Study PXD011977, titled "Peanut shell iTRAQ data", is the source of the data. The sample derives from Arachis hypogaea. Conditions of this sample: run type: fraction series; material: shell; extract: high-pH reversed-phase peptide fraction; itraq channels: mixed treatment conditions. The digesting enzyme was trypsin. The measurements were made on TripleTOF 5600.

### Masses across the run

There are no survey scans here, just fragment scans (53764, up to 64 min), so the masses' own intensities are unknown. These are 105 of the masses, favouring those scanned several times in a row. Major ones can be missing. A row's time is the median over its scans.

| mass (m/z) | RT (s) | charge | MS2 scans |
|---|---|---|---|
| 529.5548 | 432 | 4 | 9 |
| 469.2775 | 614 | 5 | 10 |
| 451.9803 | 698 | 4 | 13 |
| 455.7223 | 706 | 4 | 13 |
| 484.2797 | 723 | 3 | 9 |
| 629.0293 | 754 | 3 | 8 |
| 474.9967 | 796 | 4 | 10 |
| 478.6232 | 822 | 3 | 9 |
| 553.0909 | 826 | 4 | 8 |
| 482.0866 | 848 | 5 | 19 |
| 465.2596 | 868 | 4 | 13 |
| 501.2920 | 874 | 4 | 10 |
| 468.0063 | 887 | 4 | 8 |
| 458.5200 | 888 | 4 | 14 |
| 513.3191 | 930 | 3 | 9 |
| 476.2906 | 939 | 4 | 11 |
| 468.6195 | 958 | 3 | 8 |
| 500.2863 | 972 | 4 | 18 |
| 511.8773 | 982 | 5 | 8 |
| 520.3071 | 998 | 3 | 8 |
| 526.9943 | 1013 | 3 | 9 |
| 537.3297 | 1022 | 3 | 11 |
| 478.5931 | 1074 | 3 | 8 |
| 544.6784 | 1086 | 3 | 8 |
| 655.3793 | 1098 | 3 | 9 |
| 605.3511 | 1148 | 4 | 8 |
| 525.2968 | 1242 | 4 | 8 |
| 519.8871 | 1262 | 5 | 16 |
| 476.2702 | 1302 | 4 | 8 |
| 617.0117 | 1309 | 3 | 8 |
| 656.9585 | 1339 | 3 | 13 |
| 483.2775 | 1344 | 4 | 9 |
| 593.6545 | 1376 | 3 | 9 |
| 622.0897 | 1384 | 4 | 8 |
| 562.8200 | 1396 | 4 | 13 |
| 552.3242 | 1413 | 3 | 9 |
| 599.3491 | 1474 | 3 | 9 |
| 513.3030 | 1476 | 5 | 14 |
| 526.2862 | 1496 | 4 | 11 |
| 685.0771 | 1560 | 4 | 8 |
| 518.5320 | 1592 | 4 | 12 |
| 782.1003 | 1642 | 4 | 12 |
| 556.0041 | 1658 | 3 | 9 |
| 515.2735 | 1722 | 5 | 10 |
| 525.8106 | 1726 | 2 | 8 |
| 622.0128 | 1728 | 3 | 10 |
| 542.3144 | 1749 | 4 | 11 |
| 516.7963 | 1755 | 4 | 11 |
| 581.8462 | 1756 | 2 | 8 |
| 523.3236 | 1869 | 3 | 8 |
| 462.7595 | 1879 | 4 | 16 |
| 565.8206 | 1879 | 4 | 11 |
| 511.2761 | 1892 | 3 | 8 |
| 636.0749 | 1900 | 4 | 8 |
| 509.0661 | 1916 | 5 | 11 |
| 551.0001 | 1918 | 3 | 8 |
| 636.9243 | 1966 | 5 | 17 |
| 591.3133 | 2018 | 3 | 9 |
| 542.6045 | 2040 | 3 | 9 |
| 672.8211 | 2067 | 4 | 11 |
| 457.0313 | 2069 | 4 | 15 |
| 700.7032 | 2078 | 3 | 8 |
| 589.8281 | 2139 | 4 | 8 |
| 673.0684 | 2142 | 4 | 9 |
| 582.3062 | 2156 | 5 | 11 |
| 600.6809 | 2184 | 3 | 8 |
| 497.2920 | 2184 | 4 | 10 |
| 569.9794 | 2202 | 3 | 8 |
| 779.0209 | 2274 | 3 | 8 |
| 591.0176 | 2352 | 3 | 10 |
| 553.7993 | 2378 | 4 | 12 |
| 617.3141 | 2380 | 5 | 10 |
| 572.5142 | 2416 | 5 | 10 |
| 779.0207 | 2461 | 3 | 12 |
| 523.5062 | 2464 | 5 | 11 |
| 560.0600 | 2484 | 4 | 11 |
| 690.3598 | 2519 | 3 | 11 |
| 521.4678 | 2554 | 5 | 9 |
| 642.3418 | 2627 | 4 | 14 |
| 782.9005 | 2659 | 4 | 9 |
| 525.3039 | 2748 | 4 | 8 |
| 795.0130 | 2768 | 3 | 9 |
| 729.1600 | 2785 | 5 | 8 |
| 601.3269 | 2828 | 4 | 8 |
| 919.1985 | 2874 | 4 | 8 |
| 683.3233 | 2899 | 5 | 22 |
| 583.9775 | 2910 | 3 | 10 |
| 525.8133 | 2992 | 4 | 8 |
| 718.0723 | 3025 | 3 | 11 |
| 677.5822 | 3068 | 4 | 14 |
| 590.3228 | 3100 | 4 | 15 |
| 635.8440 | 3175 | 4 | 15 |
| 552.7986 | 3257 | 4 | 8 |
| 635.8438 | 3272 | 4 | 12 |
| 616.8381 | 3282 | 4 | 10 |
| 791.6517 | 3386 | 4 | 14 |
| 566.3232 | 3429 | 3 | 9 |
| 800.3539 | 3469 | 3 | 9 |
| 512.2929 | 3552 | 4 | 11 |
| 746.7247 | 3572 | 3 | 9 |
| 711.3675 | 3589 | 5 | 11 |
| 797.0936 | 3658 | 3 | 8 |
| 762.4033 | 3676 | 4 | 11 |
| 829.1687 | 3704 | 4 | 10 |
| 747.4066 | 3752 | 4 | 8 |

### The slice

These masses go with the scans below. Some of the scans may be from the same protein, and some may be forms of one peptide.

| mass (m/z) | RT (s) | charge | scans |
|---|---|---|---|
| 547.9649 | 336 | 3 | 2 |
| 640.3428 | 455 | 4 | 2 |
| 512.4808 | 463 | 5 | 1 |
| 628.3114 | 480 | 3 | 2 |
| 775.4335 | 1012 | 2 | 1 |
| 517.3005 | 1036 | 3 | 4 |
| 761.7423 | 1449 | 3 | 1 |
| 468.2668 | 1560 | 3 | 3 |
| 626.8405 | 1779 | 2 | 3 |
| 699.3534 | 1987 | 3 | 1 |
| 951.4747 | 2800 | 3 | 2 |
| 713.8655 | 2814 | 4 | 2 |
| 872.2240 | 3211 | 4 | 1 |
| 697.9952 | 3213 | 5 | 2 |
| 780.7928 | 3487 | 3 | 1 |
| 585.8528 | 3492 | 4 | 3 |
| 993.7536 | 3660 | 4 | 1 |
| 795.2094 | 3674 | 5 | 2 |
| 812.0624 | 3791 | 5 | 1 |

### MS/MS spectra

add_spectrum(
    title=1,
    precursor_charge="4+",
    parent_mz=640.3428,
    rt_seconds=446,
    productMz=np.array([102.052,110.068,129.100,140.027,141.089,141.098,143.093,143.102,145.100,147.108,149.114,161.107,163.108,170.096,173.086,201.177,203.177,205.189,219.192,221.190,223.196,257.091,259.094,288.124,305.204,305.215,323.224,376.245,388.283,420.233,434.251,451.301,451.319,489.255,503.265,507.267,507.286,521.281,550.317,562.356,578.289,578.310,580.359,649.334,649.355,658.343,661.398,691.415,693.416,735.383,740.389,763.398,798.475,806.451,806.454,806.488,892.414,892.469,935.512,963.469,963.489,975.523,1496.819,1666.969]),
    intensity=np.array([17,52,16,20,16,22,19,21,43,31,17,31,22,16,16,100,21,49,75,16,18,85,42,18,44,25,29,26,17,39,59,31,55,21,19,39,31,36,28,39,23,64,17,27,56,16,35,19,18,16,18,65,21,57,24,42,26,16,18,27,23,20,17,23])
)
Leading candidate: (+304.21)-DSAANEAVEK(+304.21)EPEEK(+304.21)
Confidence in the match: almost certain
Other possibilities: none in contention
Assignments:
* 451.319 = y1
* 580.359 = y2
* 806.454 = y4
* 935.512 = y5
* 1496.819 = y7
* 1666.969 = y9
* 420.233 = b1
* 507.267 = b2
* 578.310 = b3
* 649.355 = b4
* 763.398 = b5
* 892.414 = b6
* 963.469 = b7
* 562.356 = y2-H2O
* 489.255 = b2-H2O
* 550.317 = a3
* 305.215 = cleaved tag

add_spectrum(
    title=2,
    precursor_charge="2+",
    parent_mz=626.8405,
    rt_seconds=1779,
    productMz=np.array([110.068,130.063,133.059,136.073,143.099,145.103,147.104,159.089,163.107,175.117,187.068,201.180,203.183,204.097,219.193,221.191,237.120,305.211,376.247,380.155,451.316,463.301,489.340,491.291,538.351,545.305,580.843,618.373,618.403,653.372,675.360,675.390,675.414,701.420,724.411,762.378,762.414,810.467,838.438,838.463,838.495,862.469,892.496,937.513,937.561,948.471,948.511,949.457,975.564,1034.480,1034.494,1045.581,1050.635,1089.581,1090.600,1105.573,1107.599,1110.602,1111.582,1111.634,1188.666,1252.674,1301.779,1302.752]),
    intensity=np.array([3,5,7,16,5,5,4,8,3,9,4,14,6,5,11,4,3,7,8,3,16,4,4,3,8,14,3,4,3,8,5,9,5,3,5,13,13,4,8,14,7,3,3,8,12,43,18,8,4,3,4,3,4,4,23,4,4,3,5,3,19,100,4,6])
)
Leading candidate: (+304.21)-WSLNSWR
Confidence in the match: highly likely
Other possibilities: none in contention
Assignments:
* 175.117 = y1
* 675.360 = y5
* 762.378 = y6
* 491.291 = b1
* 892.496 = b5
* 463.301 = a1
* 1252.674 = prec
* 305.211 = cleaved tag

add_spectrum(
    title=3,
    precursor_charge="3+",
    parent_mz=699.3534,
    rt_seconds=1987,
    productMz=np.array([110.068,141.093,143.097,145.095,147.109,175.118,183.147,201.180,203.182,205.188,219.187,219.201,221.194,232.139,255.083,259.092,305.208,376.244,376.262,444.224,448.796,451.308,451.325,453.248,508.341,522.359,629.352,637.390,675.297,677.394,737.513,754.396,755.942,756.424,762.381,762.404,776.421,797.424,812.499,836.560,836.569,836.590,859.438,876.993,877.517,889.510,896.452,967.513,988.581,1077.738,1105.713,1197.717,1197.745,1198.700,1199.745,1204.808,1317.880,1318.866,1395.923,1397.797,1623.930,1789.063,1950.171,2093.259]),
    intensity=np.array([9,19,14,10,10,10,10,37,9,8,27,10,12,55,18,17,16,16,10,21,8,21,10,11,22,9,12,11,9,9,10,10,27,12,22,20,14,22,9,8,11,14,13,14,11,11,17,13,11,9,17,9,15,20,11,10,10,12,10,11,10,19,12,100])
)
Leading candidate: (+304.21)-GEGVDPAAQAAAEYLSSR
Confidence in the match: about even
Other possibilities: none in contention
Assignments:
* 175.118 = y1
* 896.452 = y8
* 762.404 = b5
* 859.438 = b6
* 629.352 = b4-H2O

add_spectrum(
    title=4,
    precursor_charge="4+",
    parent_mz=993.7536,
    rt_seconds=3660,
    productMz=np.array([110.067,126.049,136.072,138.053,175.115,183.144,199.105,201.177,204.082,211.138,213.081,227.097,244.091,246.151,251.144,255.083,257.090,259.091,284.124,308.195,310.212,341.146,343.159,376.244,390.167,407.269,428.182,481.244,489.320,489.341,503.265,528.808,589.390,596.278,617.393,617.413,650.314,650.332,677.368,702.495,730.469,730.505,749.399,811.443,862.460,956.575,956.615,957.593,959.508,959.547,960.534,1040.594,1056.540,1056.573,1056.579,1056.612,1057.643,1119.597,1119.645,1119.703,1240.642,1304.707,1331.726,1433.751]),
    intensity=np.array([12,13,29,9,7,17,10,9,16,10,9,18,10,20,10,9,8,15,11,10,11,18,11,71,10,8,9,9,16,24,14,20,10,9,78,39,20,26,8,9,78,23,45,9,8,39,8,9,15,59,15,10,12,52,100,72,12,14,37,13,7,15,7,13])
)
Leading candidate: (+304.21)-ALQLPEYPDQSSVDQVLHTLETFPPIVFAGEAR
Confidence in the match: highly likely
Other possibilities: none in contention
Assignments:
* 503.265 = y5
* 650.332 = y6
* 749.399 = y7
* 959.547 = y9
* 1056.579 = y10
* 528.808 = y10 2+
* 1304.707 = y12
* 1433.751 = y13
* 376.244 = b1
* 489.341 = b2
* 617.393 = b3
* 730.469 = b4
* 956.575 = b6
* 1119.645 = b7
* 1331.726 = b9
* 589.390 = a3
* 310.212 = int PIV
* 341.146 = int PDQ
* 390.167 = int PEY
* 407.269 = int PPIV
* 428.182 = int PDQS
* 481.244 = int HTLE

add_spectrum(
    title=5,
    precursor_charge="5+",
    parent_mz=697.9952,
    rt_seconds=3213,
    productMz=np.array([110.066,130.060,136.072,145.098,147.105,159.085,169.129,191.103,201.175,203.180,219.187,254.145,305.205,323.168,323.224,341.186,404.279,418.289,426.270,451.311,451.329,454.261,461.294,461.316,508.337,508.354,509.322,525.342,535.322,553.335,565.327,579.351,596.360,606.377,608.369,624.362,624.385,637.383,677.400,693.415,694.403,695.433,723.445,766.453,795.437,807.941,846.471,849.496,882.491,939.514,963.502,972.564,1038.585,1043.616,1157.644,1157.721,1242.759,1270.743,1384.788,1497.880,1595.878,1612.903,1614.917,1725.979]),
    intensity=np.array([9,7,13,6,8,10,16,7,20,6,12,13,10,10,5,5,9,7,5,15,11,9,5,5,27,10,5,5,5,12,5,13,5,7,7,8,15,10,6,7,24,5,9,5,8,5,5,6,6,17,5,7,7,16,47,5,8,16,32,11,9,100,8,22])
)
Leading candidate: (+304.21)-AERPTLANINLDIPVGSLVAVVGSTGEGK(+304.21)
Confidence in the match: almost certain
Other possibilities: none in contention
Assignments:
* 451.311 = y1
* 508.337 = y2
* 637.383 = y3
* 694.403 = y4
* 795.437 = y5
* 882.491 = y6
* 939.514 = y7
* 1038.585 = y8
* 972.564 = b6
* 1043.616 = b7
* 1157.644 = b8
* 1270.743 = b9
* 1384.788 = b10
* 1497.880 = b11
* 1612.903 = b12
* 1725.979 = b13
* 1595.878 = b12-NH3
* 553.335 = int PVGSLV

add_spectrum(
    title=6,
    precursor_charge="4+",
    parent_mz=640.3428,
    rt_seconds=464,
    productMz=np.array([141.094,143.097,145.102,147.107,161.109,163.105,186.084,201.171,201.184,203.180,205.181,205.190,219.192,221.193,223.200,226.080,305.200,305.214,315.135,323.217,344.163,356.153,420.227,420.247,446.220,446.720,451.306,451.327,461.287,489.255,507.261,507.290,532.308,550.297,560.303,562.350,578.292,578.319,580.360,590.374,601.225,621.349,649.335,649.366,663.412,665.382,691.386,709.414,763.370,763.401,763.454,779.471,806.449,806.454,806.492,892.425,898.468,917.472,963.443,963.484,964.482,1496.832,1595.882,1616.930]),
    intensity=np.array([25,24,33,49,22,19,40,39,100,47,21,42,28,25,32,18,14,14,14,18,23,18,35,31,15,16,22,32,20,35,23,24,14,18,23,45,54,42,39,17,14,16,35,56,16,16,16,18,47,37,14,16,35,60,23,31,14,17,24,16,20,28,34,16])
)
The same precursor as scan 1 and at about the same time. Shared peaks include that scan's b3, b5, b6, b7, y1, y2, y4 and y7.
Leading candidate: (+304.21)-DSAANEAVEK(+304.21)EPEEK(+304.21)
Confidence in the match: almost certain
Other possibilities: none in contention
Assignments:
* 451.327 = y1
* 580.360 = y2
* 709.414 = y3
* 806.454 = y4
* 1496.832 = y7
* 1595.882 = y8
* 420.247 = b1
* 578.319 = b3
* 649.335 = b4
* 763.401 = b5
* 892.425 = b6
* 963.484 = b7
* 562.350 = y2-H2O
* 691.386 = y3-H2O
* 917.472 = y5-H2O
* 489.255 = b2-H2O
* 560.303 = b3-H2O
* 305.214 = cleaved tag

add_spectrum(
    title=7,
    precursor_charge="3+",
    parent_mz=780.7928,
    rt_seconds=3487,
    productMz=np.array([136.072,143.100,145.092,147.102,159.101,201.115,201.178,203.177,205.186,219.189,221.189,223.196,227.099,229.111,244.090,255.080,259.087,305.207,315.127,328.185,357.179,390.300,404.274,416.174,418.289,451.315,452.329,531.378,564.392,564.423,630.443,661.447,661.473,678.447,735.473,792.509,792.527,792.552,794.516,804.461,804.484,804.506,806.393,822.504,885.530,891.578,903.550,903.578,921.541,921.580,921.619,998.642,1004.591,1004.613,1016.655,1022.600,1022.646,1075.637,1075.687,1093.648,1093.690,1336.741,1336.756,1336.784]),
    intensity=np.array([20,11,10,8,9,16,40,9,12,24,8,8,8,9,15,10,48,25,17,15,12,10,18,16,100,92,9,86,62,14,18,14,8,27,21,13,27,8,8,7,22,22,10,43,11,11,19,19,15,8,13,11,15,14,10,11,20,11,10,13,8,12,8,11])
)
Leading candidate: (+304.21)-LIFGSVTAQDLVDIIK(+304.21)
Confidence in the match: almost certain
Other possibilities: none in contention
Assignments:
* 451.315 = y1
* 564.392 = y2
* 792.509 = y4
* 891.578 = y5
* 418.289 = b1
* 531.378 = b2
* 678.447 = b3
* 735.473 = b4
* 822.504 = b5
* 921.580 = b6
* 1022.600 = b7
* 1093.648 = b8
* 1336.741 = b10
* 804.484 = b5-H2O
* 903.550 = b6-H2O
* 1004.613 = b7-H2O
* 1075.637 = b8-H2O
* 390.300 = a1
* 244.090 = int QD
* 315.127 = int AQD
* 328.185 = int DLV
* 416.174 = int TAQD

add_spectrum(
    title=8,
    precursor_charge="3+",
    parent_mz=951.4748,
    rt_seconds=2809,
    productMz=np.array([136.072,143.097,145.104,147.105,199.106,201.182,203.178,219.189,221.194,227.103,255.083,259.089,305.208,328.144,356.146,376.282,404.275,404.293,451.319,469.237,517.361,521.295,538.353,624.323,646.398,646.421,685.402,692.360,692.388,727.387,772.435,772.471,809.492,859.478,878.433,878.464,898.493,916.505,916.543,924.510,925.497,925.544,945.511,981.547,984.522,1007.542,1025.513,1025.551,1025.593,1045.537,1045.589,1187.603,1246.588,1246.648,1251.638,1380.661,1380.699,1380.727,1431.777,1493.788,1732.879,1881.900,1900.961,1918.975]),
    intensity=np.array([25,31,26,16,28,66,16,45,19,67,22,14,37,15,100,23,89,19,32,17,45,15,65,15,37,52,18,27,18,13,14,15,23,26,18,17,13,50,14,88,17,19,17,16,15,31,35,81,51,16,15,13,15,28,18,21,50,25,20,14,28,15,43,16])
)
Leading candidate: (+304.21)-VLEYDTPEELLSNEGSSFSK(+304.21)
Confidence in the match: almost certain
Other possibilities: none in contention
Assignments:
* 451.319 = y1
* 538.353 = y2
* 859.478 = y5
* 916.505 = y6
* 1045.537 = y7
* 404.275 = b1
* 517.361 = b2
* 646.398 = b3
* 924.510 = b5
* 1025.551 = b6
* 1251.638 = b8
* 1380.699 = b9
* 1493.788 = b10
* 898.493 = y6-H2O
* 1007.542 = b6-H2O
* 1918.975 = b14-H2O
* 376.282 = a1
* 356.146 = int PEE

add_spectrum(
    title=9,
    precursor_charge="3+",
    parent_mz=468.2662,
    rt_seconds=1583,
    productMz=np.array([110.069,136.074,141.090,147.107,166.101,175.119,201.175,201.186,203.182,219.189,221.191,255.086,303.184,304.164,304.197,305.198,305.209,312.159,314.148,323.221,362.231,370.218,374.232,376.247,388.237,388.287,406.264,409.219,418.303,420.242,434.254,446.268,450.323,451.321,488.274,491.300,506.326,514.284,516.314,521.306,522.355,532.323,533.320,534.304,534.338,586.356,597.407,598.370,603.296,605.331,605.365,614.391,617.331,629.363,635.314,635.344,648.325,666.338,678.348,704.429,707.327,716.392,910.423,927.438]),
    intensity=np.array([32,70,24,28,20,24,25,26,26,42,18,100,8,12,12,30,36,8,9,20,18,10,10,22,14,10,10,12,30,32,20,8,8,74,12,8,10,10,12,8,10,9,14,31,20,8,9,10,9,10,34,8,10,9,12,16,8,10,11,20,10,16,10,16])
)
Leading candidate: unknown

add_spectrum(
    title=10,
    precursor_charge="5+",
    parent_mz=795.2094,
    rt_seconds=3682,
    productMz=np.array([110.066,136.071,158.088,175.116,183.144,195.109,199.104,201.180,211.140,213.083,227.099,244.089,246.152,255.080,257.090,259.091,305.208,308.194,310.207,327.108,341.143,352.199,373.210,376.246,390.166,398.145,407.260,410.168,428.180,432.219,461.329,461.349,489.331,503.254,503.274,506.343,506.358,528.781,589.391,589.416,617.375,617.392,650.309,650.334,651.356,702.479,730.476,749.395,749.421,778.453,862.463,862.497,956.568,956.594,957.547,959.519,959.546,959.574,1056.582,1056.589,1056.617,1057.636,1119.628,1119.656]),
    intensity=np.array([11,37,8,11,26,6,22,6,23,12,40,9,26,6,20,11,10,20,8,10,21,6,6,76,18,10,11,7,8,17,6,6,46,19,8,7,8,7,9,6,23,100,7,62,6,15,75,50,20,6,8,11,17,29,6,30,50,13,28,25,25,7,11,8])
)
The same neutral mass as scan 4, at another charge and at about the same time. Recurring here: scan 4's b3, b4, b6, b7, y5, y6, y7 and y10.
Leading candidate: (+304.21)-ALQLPEYPDQSSVDQVLHTLETFPPIVFAGEAR
Confidence in the match: highly likely
Other possibilities: none in contention
Assignments:
* 175.116 = y1
* 246.152 = y2
* 432.219 = y4
* 503.254 = y5
* 650.334 = y6
* 749.395 = y7
* 862.463 = y8
* 959.519 = y9
* 1056.582 = y10
* 376.246 = b1
* 489.331 = b2
* 617.392 = b3
* 730.476 = b4
* 956.568 = b6
* 1119.628 = b7
* 461.329 = a2
* 589.391 = a3
* 702.479 = a4
* 227.099 = int PE
* 308.194 = int PPI
* 341.143 = int PDQ
* 390.166 = int PEY
* 407.260 = int PPIV

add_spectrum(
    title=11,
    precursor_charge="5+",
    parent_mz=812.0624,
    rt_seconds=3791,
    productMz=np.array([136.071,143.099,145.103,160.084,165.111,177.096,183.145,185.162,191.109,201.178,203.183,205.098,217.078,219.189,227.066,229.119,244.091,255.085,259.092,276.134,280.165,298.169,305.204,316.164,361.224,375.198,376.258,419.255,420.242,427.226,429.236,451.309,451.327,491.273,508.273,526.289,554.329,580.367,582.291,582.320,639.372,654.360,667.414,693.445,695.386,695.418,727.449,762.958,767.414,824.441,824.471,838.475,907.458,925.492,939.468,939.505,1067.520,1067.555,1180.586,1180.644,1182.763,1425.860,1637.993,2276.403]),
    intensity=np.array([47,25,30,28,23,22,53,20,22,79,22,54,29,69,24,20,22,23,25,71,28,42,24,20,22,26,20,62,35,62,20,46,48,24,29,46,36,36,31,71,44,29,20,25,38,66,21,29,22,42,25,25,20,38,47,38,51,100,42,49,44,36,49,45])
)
Leading candidate: (+304.21)-NYLEDQLLGFALVPLSEVLLVQDGK(+304.21)LEK(+304.21)
Confidence in the match: highly likely
Other possibilities: none in contention
Assignments:
* 451.327 = y1
* 580.367 = y2
* 693.445 = y3
* 1182.763 = y5
* 1425.860 = y7
* 762.958 = y8 2+
* 1637.993 = y9
* 2276.403 = y15
* 419.255 = b1
* 582.320 = b2
* 824.441 = b4
* 939.468 = b5
* 1067.520 = b6
* 554.329 = a2
* 667.414 = a3
* 276.134 = int GFA
* 429.236 = int LSEV
* 526.289 = int PLSEV
* 639.372 = int PLSEVL

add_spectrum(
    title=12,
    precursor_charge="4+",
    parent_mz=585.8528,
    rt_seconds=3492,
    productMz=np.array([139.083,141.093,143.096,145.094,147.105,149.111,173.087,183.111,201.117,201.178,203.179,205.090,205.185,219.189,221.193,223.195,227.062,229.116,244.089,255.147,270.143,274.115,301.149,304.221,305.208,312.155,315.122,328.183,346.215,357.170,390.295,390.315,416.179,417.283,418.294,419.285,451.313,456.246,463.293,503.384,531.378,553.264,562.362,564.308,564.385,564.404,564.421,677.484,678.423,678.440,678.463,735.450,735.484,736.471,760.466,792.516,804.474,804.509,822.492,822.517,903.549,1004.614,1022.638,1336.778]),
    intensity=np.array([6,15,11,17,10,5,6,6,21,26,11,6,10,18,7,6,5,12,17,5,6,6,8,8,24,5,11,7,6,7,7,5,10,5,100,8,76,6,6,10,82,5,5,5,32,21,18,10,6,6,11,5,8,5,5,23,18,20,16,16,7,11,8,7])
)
The same neutral mass as scan 7, in a different charge state and at about the same time. Recurring here: that scan's b1, b2, b3, b4, b5, y1, y2 and y4.
Leading candidate: (+304.21)-LIFGSVTAQDLVDIIK(+304.21)
Confidence in the match: almost certain
Other possibilities: none in contention
Assignments:
* 451.313 = y1
* 564.404 = y2
* 677.484 = y3
* 792.516 = y4
* 418.294 = b1
* 531.378 = b2
* 678.440 = b3
* 735.484 = b4
* 822.492 = b5
* 1022.638 = b7
* 903.549 = b6-H2O
* 1004.614 = b7-H2O
* 390.295 = a1
* 503.384 = a2
* 229.116 = int DL
* 301.149 = int TAQ
* 328.183 = int DLV
* 456.246 = int QDLV

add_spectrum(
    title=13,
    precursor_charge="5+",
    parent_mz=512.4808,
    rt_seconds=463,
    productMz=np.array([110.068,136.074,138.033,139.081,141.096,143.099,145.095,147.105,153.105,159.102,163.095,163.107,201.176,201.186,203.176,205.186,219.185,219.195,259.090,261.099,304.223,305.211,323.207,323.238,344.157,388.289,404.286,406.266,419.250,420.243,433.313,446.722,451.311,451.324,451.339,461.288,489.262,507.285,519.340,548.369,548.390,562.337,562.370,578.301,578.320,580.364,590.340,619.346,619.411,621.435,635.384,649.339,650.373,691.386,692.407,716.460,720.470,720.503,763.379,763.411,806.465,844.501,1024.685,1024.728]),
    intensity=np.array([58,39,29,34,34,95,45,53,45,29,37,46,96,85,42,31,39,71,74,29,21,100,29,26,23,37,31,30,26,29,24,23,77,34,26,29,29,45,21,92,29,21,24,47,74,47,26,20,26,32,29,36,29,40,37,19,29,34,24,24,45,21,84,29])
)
Same neutral mass as scan 1, at another charge and at about the same time. Recurring here: scan 1's b1, b3, b4, y1, y2 and y4.
Leading candidate: (+304.21)-DSAANEAVEK(+304.21)EPEEK(+304.21)
Confidence in the match: highly likely
Other possibilities: none in contention
Assignments:
* 451.324 = y1
* 580.364 = y2
* 806.465 = y4
* 420.243 = b1
* 507.285 = b2
* 578.301 = b3
* 649.339 = b4
* 763.379 = b5
* 433.313 = y1-H2O
* 691.386 = y3-H2O
* 489.262 = b2-H2O

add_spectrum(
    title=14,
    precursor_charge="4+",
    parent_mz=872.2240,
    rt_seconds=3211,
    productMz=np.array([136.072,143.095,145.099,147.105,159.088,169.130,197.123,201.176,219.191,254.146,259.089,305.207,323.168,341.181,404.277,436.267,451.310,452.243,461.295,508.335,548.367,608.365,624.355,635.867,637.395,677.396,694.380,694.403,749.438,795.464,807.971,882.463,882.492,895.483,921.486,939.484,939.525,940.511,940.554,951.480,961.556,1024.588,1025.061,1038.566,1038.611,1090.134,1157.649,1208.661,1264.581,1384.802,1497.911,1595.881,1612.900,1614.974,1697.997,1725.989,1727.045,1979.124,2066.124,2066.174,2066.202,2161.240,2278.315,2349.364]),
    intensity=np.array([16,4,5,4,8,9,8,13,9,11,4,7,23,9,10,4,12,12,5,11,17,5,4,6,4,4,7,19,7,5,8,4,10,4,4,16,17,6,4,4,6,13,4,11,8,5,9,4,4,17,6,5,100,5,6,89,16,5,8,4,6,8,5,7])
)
Same neutral mass as scan 5, in a different charge state and at about the same time. Shared peaks include scan 5's b12, b13, y1, y2, y3, y4, y6 and y8.
Leading candidate: (+304.21)-AERPTLANINLDIPVGSLVAVVGSTGEGK(+304.21)
Confidence in the match: almost certain
Other possibilities: none in contention
Assignments:
* 451.310 = y1
* 508.335 = y2
* 637.395 = y3
* 694.403 = y4
* 795.464 = y5
* 882.492 = y6
* 1038.566 = y8
* 1208.661 = y10
* 1157.649 = b8
* 635.867 = b9 2+
* 1384.802 = b10
* 749.438 = b11 2+
* 1612.900 = b12
* 1725.989 = b13
* 961.556 = b15 2+
* 1979.124 = b16
* 2066.174 = b17
* 1090.134 = b18 2+
* 2278.315 = b19
* 2349.364 = b20
* 921.486 = y7-H2O
* 1595.881 = b12-NH3
* 1024.588 = b17-H2O 2+
* 1025.061 = b17-NH3 2+
* 2161.240 = b18-H2O
* 1697.997 = a13
* 341.181 = int PVGS

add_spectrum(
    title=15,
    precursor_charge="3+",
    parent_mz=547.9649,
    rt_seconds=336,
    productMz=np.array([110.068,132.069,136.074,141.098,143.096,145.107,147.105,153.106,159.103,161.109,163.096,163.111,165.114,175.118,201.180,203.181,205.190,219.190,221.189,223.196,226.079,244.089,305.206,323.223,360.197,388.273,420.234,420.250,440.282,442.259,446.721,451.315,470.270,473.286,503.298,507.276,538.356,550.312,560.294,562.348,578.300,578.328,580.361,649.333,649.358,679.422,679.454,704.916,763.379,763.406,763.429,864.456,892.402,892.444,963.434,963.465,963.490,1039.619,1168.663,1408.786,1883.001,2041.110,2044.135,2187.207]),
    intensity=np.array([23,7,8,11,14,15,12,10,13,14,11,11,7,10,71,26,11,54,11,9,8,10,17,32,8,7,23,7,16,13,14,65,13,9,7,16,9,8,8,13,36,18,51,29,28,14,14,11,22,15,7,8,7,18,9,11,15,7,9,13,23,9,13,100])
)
Against scan 1, this peptide measures about 916.47 Da lighter. Shared peaks include that scan's b1, b2, b3, b4, b7, y1 and y2.
Leading candidate: (+304.21)-DSAANEAVEK(+304.21)
Confidence in the match: almost certain
Other possibilities: none in contention
Assignments:
* 451.315 = y1
* 580.361 = y2
* 679.422 = y3
* 420.234 = b1
* 507.276 = b2
* 578.300 = b3
* 649.358 = b4
* 763.379 = b5
* 892.444 = b6
* 963.465 = b7
* 562.348 = y2-H2O
* 560.294 = b3-H2O
* 550.312 = a3

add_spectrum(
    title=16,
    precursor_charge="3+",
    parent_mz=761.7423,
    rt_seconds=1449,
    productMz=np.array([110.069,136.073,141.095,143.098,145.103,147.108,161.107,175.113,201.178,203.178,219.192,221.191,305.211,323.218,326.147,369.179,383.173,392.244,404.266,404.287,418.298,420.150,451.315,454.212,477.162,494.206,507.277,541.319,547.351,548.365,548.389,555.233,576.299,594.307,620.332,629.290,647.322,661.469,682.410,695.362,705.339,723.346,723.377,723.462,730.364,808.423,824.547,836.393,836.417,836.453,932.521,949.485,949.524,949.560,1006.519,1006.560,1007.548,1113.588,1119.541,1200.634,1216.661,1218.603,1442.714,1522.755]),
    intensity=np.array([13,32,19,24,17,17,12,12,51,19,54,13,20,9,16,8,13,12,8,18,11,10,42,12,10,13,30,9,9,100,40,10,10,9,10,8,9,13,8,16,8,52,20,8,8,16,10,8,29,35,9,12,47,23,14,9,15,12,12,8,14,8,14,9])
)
Leading candidate: (+304.21)-SDSELLGPNNQYLPK(+304.21)
Confidence in the match: almost certain
Other possibilities: none in contention
Assignments:
* 451.315 = y1
* 548.365 = y2
* 392.244 = b1
* 507.277 = b2
* 594.307 = b3
* 723.346 = b4
* 836.417 = b5
* 949.524 = b6
* 1006.519 = b7
* 576.299 = b3-H2O
* 705.339 = b4-H2O
* 1442.714 = b11-NH3
* 326.147 = int PNN
* 305.211 = cleaved tag

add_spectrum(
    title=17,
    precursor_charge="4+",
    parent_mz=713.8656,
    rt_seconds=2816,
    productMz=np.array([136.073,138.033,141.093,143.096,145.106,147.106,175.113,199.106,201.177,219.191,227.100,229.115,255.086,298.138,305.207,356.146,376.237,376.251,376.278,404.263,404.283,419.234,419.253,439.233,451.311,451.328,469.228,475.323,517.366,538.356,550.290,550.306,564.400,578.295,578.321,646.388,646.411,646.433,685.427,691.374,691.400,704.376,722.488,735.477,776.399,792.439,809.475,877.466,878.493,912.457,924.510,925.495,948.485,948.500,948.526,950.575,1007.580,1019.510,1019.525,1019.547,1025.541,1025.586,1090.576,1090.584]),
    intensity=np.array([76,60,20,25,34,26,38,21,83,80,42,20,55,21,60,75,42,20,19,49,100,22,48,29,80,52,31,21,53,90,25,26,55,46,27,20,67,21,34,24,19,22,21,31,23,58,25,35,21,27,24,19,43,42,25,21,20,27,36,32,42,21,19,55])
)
The same neutral mass as scan 8, in a different charge state and at about the same time. Recurring here: scan 8's b1, b2, b3, b5, b6, y1 and y2.
Leading candidate: (+304.21)-VLEYDTPEELLSNEGSSFSK(+304.21)
Confidence in the match: highly likely
Other possibilities: none in contention
Assignments:
* 451.311 = y1
* 538.356 = y2
* 685.427 = y3
* 404.283 = b1
* 517.366 = b2
* 646.411 = b3
* 809.475 = b4
* 924.510 = b5
* 1025.541 = b6
* 356.146 = int PEE
* 469.228 = int PEEL
Looks chimeric with: (+304.21)-ASDIEGAAAVLDSAIK(+304.21) [z=3] - b4 691.400, b6 877.466, b7 948.500, b9 1090.576

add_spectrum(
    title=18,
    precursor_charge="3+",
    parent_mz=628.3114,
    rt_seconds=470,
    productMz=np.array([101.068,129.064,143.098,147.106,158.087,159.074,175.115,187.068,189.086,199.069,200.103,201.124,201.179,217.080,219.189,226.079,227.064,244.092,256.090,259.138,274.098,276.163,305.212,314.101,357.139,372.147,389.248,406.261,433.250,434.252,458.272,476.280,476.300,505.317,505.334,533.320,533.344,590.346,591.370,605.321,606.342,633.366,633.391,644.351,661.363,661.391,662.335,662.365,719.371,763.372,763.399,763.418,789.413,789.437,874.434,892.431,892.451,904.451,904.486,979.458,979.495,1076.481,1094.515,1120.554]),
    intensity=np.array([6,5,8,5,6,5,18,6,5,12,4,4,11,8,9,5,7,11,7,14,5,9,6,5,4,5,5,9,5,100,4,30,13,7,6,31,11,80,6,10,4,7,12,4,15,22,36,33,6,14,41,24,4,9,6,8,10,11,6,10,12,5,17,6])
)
Leading candidate: (+304.21)-EVGAQDSETGESLTR
Confidence in the match: almost certain
Other possibilities: none in contention
Assignments:
* 175.115 = y1
* 276.163 = y2
* 389.248 = y3
* 476.280 = y4
* 605.321 = y5
* 662.335 = y6
* 763.399 = y7
* 892.431 = y8
* 979.458 = y9
* 1094.515 = y10
* 434.252 = b1
* 533.320 = b2
* 590.346 = b3
* 661.391 = b4
* 789.437 = b5
* 904.451 = b6
* 1120.554 = b8
* 259.138 = y2-NH3
* 458.272 = y4-H2O
* 874.434 = y8-H2O
* 1076.481 = y10-H2O
* 406.261 = a1
* 505.334 = a2
* 129.064 = int GA
* 159.074 = int TG
* 187.068 = int GE
* 189.086 = int SE-CO
* 199.069 = int SE-H2O
* 200.103 = int AQ
* 201.124 = int SL
* 217.080 = int SE
* 244.092 = int QD
* 372.147 = int GAQD
* 305.212 = cleaved tag

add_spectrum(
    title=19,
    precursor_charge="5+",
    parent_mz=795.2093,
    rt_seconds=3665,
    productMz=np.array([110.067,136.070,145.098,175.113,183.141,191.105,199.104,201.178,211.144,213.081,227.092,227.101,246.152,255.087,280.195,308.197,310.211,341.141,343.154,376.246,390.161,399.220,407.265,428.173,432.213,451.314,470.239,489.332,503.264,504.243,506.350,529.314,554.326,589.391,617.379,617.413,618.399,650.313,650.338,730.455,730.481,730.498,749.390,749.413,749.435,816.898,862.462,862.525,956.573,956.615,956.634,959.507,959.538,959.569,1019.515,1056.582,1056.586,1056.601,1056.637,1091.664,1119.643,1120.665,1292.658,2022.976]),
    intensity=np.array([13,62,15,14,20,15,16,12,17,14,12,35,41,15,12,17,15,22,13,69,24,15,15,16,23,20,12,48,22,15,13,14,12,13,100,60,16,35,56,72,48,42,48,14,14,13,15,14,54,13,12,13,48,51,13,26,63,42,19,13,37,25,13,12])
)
The same precursor as scan 10 and at about the same time. The peaks in common include scan 10's y2, y4, y5, y6, y7, y8, y9 and y10.
Leading candidate: (+304.21)-ALQLPEYPDQSSVDQVLHTLETFPPIVFAGEAR
Confidence in the match: highly likely
Other possibilities: none in contention
Assignments:
* 246.152 = y2
* 432.213 = y4
* 503.264 = y5
* 650.338 = y6
* 749.390 = y7
* 862.462 = y8
* 959.538 = y9
* 1056.582 = y10
* 376.246 = b1
* 489.332 = b2
* 730.481 = b4
* 956.573 = b6
* 1119.643 = b7
* 589.391 = a3
* 308.197 = int PPI
* 310.211 = int PIV
* 407.265 = int PPIV

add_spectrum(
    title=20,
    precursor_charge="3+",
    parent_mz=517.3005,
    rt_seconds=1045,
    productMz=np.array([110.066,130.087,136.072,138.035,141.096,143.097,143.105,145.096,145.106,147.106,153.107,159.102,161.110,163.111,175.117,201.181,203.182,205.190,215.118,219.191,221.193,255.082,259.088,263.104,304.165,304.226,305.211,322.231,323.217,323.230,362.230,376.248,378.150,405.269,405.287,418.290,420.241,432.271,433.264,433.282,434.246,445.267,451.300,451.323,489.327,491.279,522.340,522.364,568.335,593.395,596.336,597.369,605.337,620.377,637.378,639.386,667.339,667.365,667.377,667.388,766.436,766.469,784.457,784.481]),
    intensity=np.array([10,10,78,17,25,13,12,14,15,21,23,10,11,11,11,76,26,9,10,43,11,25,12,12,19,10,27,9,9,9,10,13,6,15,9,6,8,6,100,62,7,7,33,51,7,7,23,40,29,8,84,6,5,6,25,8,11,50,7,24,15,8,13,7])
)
Leading candidate: (+304.21)-QYAVFDAK(+304.21)
Confidence in the match: almost certain
Other possibilities: none in contention
Assignments:
* 451.323 = y1
* 522.364 = y2
* 637.378 = y3
* 784.457 = y4
* 433.264 = b1
* 596.336 = b2
* 667.377 = b3
* 766.436 = b4
* 405.269 = a1
* 568.335 = a2
* 639.386 = a3

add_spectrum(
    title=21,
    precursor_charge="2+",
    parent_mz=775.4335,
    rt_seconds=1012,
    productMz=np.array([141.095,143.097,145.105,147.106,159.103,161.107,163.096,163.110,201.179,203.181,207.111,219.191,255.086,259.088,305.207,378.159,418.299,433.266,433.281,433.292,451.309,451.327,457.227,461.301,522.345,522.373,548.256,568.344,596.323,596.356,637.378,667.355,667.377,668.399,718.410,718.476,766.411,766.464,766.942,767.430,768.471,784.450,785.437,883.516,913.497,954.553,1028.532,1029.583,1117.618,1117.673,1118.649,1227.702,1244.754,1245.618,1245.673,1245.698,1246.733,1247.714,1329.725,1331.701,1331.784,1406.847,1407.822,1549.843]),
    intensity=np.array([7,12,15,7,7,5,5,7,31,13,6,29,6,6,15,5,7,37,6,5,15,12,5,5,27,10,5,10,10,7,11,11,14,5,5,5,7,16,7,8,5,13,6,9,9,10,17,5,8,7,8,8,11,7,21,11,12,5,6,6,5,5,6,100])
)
The same neutral mass as scan 20, in a different charge state. Recurring here: that scan's b1, b2, b3, y1, y3 and y4.
Leading candidate: (+304.21)-QYAVFDAK(+304.21)
Confidence in the match: almost certain
Other possibilities: none in contention
Assignments:
* 451.327 = y1
* 637.378 = y3
* 784.450 = y4
* 883.516 = y5
* 954.553 = y6
* 1117.618 = y7
* 433.266 = b1
* 596.323 = b2
* 667.377 = b3
* 913.497 = b5
* 1028.532 = b6
* 767.430 = y4-NH3
* 568.344 = a2
* 766.942 = prec-NH3 2+

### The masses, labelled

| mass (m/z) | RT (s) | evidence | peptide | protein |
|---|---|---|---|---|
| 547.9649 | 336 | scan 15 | (+304.21)-DSAANEAVEK(+304.21) | Hyaluronan/mRNA-binding protein domain-containing protein (A0A445BNJ1) |
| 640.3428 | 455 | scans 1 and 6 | (+304.21)-DSAANEAVEK(+304.21)EPEEK(+304.21) | Hyaluronan/mRNA-binding protein domain-containing protein (A0A445BNJ1) |
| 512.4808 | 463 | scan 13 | (+304.21)-DSAANEAVEK(+304.21)EPEEK(+304.21) | Hyaluronan/mRNA-binding protein domain-containing protein (A0A445BNJ1) |
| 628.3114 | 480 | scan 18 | (+304.21)-EVGAQDSETGESLTR | C2 domain-containing protein (A0A445EWQ0) |
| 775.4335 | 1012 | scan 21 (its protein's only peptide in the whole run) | (+304.21)-QYAVFDAK(+304.21) | Reticulon-like protein (A0A445DU07) (rests on one peptide) |
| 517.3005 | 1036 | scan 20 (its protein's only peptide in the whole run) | (+304.21)-QYAVFDAK(+304.21) | Reticulon-like protein (A0A445DU07) (rests on one peptide) |
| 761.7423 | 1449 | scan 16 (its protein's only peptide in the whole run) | (+304.21)-SDSELLGPNNQYLPK(+304.21) | Mitogen-activated protein kinase (A0A444ZRX3) (rests on one peptide) |
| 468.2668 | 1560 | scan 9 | unassigned | - |
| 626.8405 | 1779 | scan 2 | (+304.21)-WSLNSWR | Phospho-2-dehydro-3-deoxyheptonate aldolase (A0A445BAL3) |
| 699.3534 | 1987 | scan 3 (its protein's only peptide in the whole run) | (+304.21)-GEGVDPAAQAAAEYLSSR (uncertain) | protein-serine/threonine phosphatase (A0A445BUH9), if the peptide is right (rests on one peptide) |
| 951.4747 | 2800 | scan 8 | (+304.21)-VLEYDTPEELLSNEGSSFSK(+304.21) | ABC-type xenobiotic transporter (A0A445BCC1) |
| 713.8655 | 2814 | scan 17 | (+304.21)-VLEYDTPEELLSNEGSSFSK(+304.21) | ABC-type xenobiotic transporter (A0A445BCC1) |
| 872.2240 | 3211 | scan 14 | (+304.21)-AERPTLANINLDIPVGSLVAVVGSTGEGK(+304.21) | ABC-type xenobiotic transporter (A0A445BCC1) |
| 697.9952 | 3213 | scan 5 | (+304.21)-AERPTLANINLDIPVGSLVAVVGSTGEGK(+304.21) | ABC-type xenobiotic transporter (A0A445BCC1) |
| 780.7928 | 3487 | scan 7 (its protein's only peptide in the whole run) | (+304.21)-LIFGSVTAQDLVDIIK(+304.21) | SBP-type domain-containing protein (A0A444ZZV2) (rests on one peptide) |
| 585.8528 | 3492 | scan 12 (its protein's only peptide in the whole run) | (+304.21)-LIFGSVTAQDLVDIIK(+304.21) | SBP-type domain-containing protein (A0A444ZZV2) (rests on one peptide) |
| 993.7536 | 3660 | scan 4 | (+304.21)-ALQLPEYPDQSSVDQVLHTLETFPPIVFAGEAR | Phospho-2-dehydro-3-deoxyheptonate aldolase (A0A445BAL3) |
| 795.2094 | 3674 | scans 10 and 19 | (+304.21)-ALQLPEYPDQSSVDQVLHTLETFPPIVFAGEAR | Phospho-2-dehydro-3-deoxyheptonate aldolase (A0A445BAL3) |
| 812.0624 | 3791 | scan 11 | (+304.21)-NYLEDQLLGFALVPLSEVLLVQDGK(+304.21)LEK(+304.21) | C2 domain-containing protein (A0A445EWQ0) |

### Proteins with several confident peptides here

- Scans 1, 6, 13 and 15: 2 peptides of Hyaluronan/mRNA-binding protein domain-containing protein (Ahy_A09g045974, A0A445BNJ1). These scans cover residues 223-237 of its 365 residues.
- Scans 2, 4, 10 and 19: 2 peptides of Phospho-2-dehydro-3-deoxyheptonate aldolase (Ahy_A10g050833, A0A445BAL3). These scans cover residues 56-62 and 66-98 of its 523 residues.
- Scans 5, 8, 14 and 17: 2 peptides of ABC-type xenobiotic transporter (Ahy_A10g051313, A0A445BCC1). These scans cover residues 634-662 and 1455-1474 of its 1624 residues.
- Scans 11 and 18: 2 peptides of C2 domain-containing protein (Ahy_A01g004639, A0A445EWQ0). These scans cover residues 224-251 and 290-304 of its 520 residues.